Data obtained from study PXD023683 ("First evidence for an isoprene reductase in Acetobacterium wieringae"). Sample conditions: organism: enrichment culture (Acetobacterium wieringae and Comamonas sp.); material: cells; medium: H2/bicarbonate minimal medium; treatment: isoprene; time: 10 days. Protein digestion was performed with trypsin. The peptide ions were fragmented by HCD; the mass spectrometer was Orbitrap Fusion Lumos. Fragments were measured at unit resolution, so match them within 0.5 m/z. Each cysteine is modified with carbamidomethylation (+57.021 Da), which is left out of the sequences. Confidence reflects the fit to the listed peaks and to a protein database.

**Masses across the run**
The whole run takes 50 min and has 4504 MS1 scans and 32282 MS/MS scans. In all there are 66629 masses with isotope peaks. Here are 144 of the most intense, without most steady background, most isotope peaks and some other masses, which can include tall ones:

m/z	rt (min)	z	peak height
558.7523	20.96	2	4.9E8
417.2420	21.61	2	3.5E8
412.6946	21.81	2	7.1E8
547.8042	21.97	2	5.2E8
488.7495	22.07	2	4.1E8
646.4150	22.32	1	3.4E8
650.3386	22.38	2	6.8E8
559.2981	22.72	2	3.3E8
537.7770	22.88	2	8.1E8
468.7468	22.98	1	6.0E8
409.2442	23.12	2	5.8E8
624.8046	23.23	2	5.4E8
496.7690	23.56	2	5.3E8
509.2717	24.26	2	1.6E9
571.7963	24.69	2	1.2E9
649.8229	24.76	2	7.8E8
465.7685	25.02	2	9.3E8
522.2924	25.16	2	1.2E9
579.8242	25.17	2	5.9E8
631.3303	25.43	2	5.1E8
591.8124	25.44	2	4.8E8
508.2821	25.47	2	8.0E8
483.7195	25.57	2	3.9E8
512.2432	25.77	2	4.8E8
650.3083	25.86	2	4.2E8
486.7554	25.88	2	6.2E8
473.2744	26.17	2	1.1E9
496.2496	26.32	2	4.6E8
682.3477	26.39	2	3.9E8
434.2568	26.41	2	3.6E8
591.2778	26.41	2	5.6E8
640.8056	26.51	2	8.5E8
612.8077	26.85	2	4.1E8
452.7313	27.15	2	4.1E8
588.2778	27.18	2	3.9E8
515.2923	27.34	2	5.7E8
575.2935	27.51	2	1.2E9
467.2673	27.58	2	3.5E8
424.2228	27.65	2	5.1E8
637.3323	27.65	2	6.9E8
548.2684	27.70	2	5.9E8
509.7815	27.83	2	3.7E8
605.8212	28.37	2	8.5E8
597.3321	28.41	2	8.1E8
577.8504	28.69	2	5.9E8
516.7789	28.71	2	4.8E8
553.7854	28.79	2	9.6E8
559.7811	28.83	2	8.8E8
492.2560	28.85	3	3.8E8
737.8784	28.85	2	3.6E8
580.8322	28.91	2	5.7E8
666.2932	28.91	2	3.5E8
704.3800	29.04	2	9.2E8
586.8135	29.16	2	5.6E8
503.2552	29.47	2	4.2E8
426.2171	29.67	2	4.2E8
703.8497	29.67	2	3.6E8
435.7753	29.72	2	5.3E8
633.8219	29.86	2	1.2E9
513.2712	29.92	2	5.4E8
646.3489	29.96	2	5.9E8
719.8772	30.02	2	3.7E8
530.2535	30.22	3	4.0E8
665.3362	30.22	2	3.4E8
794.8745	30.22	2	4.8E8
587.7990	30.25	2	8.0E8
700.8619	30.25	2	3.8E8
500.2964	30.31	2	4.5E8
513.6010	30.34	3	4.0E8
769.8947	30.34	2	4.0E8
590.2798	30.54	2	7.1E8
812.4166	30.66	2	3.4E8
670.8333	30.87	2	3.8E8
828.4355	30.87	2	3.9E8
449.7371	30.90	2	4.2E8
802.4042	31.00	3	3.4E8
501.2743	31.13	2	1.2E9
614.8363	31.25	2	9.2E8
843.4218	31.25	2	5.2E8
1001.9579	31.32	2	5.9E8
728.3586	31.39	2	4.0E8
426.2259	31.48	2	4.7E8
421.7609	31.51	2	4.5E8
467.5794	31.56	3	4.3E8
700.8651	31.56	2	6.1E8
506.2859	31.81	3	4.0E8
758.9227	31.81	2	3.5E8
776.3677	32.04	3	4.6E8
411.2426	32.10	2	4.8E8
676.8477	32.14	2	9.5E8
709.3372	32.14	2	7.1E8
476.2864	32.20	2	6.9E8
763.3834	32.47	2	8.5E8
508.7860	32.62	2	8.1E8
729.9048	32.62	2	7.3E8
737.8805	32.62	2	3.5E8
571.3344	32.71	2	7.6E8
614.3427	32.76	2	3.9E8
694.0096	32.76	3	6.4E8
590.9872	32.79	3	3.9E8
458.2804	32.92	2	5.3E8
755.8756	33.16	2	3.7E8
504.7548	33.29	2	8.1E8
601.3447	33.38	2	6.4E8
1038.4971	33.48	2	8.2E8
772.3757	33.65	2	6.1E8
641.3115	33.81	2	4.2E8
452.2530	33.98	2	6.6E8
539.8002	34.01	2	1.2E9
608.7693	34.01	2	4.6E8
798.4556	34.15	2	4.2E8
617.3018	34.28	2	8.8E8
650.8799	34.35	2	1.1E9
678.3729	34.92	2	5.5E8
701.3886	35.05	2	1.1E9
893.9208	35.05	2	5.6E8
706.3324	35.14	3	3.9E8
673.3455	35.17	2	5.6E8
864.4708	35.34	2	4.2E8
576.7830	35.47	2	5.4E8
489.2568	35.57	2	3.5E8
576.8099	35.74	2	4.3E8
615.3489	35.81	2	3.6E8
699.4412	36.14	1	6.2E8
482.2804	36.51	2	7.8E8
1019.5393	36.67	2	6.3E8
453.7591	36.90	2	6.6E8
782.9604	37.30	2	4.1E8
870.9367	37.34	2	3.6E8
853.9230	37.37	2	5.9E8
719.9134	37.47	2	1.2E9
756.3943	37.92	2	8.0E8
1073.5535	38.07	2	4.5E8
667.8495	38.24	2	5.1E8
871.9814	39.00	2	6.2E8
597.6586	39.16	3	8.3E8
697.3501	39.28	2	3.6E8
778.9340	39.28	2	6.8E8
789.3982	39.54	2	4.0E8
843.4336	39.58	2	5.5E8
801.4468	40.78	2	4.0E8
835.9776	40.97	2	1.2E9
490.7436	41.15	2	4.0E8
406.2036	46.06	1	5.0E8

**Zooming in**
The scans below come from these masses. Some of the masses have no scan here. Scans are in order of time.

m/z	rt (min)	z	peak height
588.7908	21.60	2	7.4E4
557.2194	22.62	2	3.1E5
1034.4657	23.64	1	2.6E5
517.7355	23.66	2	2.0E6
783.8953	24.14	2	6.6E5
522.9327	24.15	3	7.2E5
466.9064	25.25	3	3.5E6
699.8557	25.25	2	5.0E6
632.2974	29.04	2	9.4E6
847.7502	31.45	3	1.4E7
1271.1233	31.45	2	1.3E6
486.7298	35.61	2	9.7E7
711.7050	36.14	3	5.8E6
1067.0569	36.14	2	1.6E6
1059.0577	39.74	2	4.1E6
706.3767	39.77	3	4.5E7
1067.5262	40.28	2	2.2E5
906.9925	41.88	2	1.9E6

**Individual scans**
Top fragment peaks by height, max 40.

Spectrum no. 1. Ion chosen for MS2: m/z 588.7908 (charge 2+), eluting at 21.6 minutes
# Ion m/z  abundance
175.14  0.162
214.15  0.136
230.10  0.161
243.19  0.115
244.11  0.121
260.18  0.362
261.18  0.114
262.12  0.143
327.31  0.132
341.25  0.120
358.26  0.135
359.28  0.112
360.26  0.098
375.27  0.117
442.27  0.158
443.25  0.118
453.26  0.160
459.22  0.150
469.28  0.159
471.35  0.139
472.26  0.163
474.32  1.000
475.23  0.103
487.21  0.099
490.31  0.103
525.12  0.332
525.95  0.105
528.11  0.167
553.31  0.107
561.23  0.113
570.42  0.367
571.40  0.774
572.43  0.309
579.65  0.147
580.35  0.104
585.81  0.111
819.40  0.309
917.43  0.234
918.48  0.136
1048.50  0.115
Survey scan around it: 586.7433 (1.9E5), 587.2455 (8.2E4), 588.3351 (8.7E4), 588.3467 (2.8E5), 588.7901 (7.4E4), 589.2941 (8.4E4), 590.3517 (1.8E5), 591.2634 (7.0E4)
Explained peaks:
y2 260.18
y3 375.27
y4 490.31
y5 561.23
y7 819.40
y8++ 474.32
y9 1048.50
y9++ 525.12
b3 230.10
b4 358.26
b5 487.21
b5++ 244.11
b9 917.43
y2-NH3 243.19
y4-H2O 472.26
b4-NH3 341.25
b5-H2O 469.28
b9++ or a5 459.22
precursor-H2O++ 579.65
b9 M+1 918.48
Peptide matches:
1. GATKEEADDIK (firm, 99%)

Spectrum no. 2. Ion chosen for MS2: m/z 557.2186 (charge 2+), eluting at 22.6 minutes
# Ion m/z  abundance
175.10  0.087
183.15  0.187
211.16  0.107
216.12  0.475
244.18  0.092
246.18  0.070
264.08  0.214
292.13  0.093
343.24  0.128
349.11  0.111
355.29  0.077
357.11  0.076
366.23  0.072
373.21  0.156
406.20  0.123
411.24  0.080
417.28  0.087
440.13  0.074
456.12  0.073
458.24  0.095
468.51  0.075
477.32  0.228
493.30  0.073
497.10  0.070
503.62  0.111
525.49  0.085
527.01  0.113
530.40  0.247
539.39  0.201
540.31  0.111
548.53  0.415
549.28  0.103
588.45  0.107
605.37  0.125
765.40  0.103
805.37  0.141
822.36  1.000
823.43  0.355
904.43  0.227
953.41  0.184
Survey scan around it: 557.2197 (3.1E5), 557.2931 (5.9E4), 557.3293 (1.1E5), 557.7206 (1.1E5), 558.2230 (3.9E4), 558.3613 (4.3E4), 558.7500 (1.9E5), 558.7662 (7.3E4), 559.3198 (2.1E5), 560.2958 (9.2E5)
Explained peaks:
y2 246.18
y3 406.20
y5 605.37
y6 765.40
y7 822.36
y8 953.41
b2 292.13
b3 349.11
y7-NH3 805.37
a2 264.08
y4 or y8++ 477.32
precursor-H2O++ 548.53
y7 M+1 823.43
Peptide matches:
1. CMGCQACVK (firm, 99%)

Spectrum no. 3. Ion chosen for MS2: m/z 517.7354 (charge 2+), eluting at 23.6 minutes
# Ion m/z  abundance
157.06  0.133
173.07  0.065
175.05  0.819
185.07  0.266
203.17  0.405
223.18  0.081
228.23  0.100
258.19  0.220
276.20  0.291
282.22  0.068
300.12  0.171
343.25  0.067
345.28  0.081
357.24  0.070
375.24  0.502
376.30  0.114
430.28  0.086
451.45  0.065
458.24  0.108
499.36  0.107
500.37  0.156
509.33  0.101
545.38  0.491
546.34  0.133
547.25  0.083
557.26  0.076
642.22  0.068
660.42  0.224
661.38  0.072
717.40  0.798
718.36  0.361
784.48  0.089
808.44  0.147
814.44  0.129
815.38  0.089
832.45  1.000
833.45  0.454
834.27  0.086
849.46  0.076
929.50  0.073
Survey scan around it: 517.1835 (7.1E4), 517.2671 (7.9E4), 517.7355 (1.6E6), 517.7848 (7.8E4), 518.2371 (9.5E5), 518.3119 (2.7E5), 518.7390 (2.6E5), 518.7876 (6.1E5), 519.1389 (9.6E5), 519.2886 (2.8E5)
Explained peaks:
y2 276.20
y3 375.24
y5 545.38
y6 660.42
y7 717.40
y8 832.45
b2 203.17
b6 547.25
y2-H2O 258.19
y8-H2O 814.44
y9-H2O++ 451.45
b2-H2O 185.07
b3-H2O 300.12
b7-H2O 642.22
a2 175.05
y3 M+1 376.30
y5 M+1 546.34
y6 M+1 661.38
y7 M+1 718.36
y8 M+1 833.45
Peptide matches:
1. DSDGDGIVEK (firm, 99%)

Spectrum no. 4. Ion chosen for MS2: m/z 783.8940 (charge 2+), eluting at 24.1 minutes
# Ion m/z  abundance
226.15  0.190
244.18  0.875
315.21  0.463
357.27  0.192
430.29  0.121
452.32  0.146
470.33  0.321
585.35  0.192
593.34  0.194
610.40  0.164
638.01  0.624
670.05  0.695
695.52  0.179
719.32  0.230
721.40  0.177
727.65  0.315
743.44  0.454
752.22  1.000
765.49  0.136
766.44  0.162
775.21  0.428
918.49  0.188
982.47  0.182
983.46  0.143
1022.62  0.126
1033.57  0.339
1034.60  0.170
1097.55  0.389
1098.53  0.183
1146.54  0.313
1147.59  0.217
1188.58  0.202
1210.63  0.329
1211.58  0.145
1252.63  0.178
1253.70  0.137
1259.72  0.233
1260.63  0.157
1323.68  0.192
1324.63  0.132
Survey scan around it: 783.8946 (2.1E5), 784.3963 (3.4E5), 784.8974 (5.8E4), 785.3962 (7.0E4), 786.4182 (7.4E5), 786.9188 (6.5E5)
Explained peaks:
y2 244.18
y3 315.21
y4 430.29
y5 593.34
y6 721.40
y8 982.47
y9 1097.55
y10 1210.63
y11++ 670.05
y12++ 727.65
b3 357.27
b4 470.33
b5 585.35
b10 1252.63
b11 1323.68
y2-H2O 226.15
b4-H2O 452.32
precursor-H2O++ 775.21
y8 M+1 983.46
y9 M+1 1098.53
y10 M+1 1211.58
b10 M+1 1253.70
b11 M+1 1324.63
Peptide matches:
1. LDKLDNM(+15.99)KYDAPK (firm, 99%)

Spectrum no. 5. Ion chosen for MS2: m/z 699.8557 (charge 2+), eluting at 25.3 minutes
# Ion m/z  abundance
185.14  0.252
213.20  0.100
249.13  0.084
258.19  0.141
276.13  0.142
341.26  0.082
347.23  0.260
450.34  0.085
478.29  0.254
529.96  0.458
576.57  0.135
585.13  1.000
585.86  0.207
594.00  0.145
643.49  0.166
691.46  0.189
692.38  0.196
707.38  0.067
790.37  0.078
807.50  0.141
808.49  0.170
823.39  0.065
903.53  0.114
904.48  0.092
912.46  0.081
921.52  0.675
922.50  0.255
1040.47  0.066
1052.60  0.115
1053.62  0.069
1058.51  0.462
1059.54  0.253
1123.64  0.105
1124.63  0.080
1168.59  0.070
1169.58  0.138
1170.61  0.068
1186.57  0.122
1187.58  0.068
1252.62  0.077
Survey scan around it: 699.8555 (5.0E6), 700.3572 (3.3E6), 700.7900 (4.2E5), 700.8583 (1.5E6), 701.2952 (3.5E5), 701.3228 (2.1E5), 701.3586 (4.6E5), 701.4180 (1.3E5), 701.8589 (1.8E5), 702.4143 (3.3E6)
Explained peaks:
y2 276.13
y3 347.23
y6 692.38
y7 807.50
y8 921.52
y9 1058.51
y9++ 529.96
y10 1186.57
y10++ 594.00
y11++ 643.49
b2 213.20
b3 341.26
b6 707.38
b7 808.49
b9 1052.60
b10 1123.64
b11 1252.62
y2-H2O 258.19
y9-H2O 1040.47
y10-H2O 1168.59
y10-NH3 1169.58
y10-H2O++ 585.13
b8-H2O 903.53
a2 185.14
a4 450.34
y4 or b4 478.29
y8 M+1 922.50
b9 M+1 1053.62
y9 M+1 1059.54
b10 M+1 1124.63
y10-NH3 M+1 1170.61
y10 M+1 1187.58
Peptide matches:
1. LVQHNDTLMAEK (firm, 99%)

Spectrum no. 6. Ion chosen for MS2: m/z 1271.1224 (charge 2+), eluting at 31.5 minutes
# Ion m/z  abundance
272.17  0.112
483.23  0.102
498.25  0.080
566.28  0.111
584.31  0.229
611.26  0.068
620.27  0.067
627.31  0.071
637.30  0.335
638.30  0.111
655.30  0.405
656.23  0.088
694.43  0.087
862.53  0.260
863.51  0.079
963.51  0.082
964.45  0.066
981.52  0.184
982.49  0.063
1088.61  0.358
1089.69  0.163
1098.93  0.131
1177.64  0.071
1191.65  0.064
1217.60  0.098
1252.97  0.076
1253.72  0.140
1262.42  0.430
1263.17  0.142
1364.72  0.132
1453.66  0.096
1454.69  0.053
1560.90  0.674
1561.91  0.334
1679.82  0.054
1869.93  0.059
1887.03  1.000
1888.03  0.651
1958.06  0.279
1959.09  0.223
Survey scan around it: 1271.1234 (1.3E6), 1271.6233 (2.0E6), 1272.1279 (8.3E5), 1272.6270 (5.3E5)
Explained peaks:
y2 272.17
y4 498.25
y6 694.43
y8 862.53
y10 1088.61
y11 1217.60
y12 1364.72
y14 1560.90
y17 1887.03
y18 1958.06
y20++ 1098.93
b5 483.23
b6 584.31
b7 655.30
b10 981.52
b12 1177.64
b14 1453.66
b16 1679.82
y17-NH3 1869.93
b6-H2O 566.28
b7-H2O 637.30
b10-H2O 963.51
a7 627.31
precursor-H2O++ 1262.42
b7 M+1 656.23
y8 M+1 863.51
b10 M+1 982.49
y10 M+1 1089.69
b14 M+1 1454.69
y14 M+1 1561.91
y17 M+1 1888.03
y18 M+1 1959.09
Peptide matches:
1. NSGSHTAPTQPVFEPEPAPVPEPR (firm, 99%)

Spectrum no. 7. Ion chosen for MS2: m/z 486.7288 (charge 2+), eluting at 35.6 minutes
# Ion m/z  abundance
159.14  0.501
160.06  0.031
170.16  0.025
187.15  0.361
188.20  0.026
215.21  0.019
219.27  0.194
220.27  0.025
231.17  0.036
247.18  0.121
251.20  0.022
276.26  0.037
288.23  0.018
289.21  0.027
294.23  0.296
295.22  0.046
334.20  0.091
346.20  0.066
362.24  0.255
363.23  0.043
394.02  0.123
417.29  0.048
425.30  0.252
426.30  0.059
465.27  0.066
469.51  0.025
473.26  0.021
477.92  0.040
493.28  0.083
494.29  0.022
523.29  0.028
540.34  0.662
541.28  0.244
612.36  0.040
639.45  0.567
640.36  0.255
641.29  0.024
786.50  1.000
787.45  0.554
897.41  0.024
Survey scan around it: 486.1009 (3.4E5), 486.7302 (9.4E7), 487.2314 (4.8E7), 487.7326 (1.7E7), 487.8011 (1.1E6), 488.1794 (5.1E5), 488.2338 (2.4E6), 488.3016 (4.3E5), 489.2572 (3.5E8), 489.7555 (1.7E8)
Explained peaks:
y2 294.23
y3 425.30
y4 540.34
y5 639.45
y6 786.50
y6++ 394.02
b2 187.15
b3 334.20
y2-H2O 276.26
y4-NH3 523.29
y7-H2O 897.41
b2-NH3 170.16
a2 159.14
precursor-H2O++ 477.92
y3 M+1 426.30
y4 M+1 541.28
y5 M+1 640.36
y6 M+1 787.45
Peptide matches:
1. GEFVDMFK (firm, 99%)

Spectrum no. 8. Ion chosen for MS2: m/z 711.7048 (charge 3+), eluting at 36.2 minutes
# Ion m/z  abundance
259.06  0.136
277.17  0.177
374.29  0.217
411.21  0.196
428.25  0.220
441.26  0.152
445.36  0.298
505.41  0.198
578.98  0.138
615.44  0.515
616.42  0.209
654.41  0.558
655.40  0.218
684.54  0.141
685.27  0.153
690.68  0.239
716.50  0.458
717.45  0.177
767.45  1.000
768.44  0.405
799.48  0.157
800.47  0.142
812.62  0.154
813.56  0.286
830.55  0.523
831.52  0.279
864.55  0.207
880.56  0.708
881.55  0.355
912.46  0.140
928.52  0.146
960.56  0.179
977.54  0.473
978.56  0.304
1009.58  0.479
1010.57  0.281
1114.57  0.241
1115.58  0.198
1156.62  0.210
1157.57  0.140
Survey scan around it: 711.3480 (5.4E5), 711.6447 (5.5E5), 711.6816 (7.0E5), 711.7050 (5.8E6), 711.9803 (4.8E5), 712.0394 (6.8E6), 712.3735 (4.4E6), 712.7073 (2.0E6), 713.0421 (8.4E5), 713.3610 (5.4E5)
Explained peaks:
y3 374.29
y4 445.36
y6 615.44
y7 716.50
y8 830.55
y9 977.54
b4 428.25
b6 654.41
b7 767.45
b9 1009.58
b9++ 505.41
b10 1156.62
b10++ 578.98
y8-NH3 813.56
y9-NH3 960.56
b4-NH3 411.21
b17-H2O++ 928.52
b8 or b16++ 880.56
y6 M+1 616.42
b6 M+1 655.40
y7 M+1 717.45
b7 M+1 768.44
y8 M+1 831.52
y9 M+1 978.56
b9 M+1 1010.57
b10 M+1 1157.57
Peptide matches:
1. KGQNPELIEM(+15.99)FNTGLANLK (firm, 99%)

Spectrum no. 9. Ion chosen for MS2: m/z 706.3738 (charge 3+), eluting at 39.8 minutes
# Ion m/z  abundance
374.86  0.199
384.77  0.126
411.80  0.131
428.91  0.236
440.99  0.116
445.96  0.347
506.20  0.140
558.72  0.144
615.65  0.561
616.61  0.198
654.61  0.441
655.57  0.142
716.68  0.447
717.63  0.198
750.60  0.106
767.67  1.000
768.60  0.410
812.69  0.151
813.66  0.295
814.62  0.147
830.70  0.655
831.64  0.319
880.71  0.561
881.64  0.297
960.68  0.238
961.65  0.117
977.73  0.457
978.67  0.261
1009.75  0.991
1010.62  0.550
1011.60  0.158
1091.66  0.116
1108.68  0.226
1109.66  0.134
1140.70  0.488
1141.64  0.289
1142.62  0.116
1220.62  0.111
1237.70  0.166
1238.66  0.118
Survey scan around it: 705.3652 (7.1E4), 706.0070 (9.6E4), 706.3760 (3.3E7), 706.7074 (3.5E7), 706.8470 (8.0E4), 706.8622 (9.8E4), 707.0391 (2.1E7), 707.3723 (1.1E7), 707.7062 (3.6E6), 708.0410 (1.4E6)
Compared with scan 8, the neutral mass is about 15.99 Da lighter. Recurring here: scan 8's b6, b7, b9, y6, y7, y8 and y9. Shifted by that mass: that scan's b10 to 1140.70.
Explained peaks:
y5 558.72
y6 615.65
y7 716.68
y8 830.70
y9 977.73
y10 1108.68
y11 1237.70
b6 654.61
b7 767.67
b8 880.71
b8++ 440.99
b9 1009.75
b10 1140.70
y8-H2O 812.69
y8-NH3 813.66
y9-NH3 960.68
b7-NH3 750.60
y6 M+1 616.61
b6 M+1 655.57
y7 M+1 717.63
b7 M+1 768.60
y8-NH3 M+1 814.62
y8 M+1 831.64
b8 M+1 881.64
y9-NH3 M+1 961.65
y9 M+1 978.67
b9 M+1 1010.62
y10 M+1 1109.66
b10 M+1 1141.64
y11 M+1 1238.66
Peptide matches:
1. KGQNPELIEMFNTGLANLK (firm, 99%)

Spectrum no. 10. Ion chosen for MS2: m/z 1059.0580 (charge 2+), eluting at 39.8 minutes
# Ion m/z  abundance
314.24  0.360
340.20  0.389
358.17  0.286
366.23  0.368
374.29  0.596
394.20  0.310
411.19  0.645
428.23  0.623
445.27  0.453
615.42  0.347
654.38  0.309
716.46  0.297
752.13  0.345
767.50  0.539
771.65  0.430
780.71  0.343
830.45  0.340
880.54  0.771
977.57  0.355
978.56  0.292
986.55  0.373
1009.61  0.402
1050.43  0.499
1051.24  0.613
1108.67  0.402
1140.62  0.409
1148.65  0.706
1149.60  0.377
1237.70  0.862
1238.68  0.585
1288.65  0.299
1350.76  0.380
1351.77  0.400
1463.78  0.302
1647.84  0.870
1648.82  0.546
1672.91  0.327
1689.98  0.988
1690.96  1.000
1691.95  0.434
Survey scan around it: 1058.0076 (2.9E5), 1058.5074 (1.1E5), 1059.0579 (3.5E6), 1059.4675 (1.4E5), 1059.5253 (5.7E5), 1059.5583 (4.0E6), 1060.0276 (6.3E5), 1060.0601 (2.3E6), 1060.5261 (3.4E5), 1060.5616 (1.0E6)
Same neutral mass as scan 9, at another charge and at about the same time. The peaks in common include that scan's b9, b10, y6, y7, y8, y9, y10 and y11.
Explained peaks:
y3 374.29
y4 445.27
y6 615.42
y7 716.46
y8 830.45
y9 977.57
y10 1108.67
y11 1237.70
y12 1350.76
y13 1463.78
y15 1689.98
b3 314.24
b4 428.23
b6 654.38
b7 767.50
b8 880.54
b9 1009.61
b10 1140.62
b13++ 752.13
b15 1672.91
b4-NH3 411.19
precursor-H2O++ 1050.43
y11 M+1 1238.68
y12 M+1 1351.77
y15 M+1 1690.96
Peptide matches:
1. KGQNPELIEMFNTGLANLK (firm, 99%)

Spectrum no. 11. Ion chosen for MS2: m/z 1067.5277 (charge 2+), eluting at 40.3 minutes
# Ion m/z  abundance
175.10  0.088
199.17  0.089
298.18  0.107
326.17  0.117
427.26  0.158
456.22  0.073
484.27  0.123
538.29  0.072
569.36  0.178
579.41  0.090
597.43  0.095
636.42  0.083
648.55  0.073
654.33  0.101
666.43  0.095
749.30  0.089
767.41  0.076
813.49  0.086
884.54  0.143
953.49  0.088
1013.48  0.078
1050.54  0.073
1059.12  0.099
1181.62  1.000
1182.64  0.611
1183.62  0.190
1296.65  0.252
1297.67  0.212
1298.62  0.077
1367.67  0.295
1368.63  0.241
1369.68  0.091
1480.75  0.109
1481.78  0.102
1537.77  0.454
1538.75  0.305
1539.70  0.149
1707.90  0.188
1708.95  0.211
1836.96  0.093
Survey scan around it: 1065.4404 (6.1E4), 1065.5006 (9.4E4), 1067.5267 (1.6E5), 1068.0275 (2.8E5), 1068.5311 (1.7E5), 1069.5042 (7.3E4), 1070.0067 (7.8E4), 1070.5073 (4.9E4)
Explained peaks:
y1 175.10
y4 538.29
y5 666.43
y6 813.49
y7 884.54
y8 1013.48
y10 1181.62
y11 1296.65
y12 1367.67
y13 1480.75
y14 1537.77
y16 1707.90
y17 1836.96
b2 199.17
b3 298.18
b4 427.26
b5 484.27
b6 597.43
b7 654.33
b8 767.41
b10 953.49
b11 1050.54
b6-H2O 579.41
b7-H2O 636.42
a5 456.22
a6 569.36
y10 M+1 1182.64
y11 M+1 1297.67
y12 M+1 1368.63
y13 M+1 1481.78
y14 M+1 1538.75
y16 M+1 1708.95
Peptide matches:
1. TPVEGLGLADPAEAFQFTDR (firm, 99%)

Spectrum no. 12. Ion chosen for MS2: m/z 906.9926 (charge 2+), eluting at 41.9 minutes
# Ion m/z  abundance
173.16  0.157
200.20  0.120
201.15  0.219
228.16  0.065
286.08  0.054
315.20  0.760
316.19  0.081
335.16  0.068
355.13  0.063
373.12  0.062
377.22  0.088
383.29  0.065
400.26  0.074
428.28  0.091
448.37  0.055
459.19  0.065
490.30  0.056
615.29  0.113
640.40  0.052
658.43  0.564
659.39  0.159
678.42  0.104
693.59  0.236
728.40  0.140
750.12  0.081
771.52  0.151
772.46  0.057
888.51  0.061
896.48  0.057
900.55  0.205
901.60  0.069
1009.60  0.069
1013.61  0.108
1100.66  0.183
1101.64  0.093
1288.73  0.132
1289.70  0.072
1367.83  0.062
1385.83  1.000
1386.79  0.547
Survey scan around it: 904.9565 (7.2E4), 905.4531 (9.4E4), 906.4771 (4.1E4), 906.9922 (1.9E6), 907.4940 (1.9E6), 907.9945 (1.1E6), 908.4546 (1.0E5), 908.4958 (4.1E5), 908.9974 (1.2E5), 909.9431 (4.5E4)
Explained peaks:
y3 377.22
y4 490.30
y6 658.43
y7 771.52
y8 900.55
y9 1013.61
y10 1100.66
y12 1288.73
y13 1385.83
y13++ 693.59
y14++ 750.12
b2 201.15
b3 315.20
b4 428.28
y6-H2O 640.40
y13-H2O 1367.83
b9-NH3 896.48
a2 173.16
a4 400.26
y6 M+1 659.39
y8 M+1 901.60
y10 M+1 1101.64
y12 M+1 1289.70
y13 M+1 1386.79
Peptide matches:
1. SINLPGMSIELPALTEK (firm, 99%)

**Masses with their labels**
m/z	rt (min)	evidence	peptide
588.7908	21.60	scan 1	GATKEEADDIK
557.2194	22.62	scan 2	CMGCQACVK
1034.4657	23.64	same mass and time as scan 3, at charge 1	DSDGDGIVEK
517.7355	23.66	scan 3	DSDGDGIVEK
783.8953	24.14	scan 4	LDKLDNM(+15.99)KYDAPK
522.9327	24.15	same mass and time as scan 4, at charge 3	LDKLDNM(+15.99)KYDAPK
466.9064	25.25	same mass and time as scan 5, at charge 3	LVQHNDTLMAEK
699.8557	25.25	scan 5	LVQHNDTLMAEK
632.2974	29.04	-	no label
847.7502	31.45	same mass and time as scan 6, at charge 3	NSGSHTAPTQPVFEPEPAPVPEPR
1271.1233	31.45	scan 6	NSGSHTAPTQPVFEPEPAPVPEPR
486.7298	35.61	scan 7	GEFVDMFK
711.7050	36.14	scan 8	KGQNPELIEM(+15.99)FNTGLANLK
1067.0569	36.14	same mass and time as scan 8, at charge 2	KGQNPELIEM(+15.99)FNTGLANLK
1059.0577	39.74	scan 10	KGQNPELIEMFNTGLANLK
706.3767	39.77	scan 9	KGQNPELIEMFNTGLANLK
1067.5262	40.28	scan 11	TPVEGLGLADPAEAFQFTDR
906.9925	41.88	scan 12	SINLPGMSIELPALTEK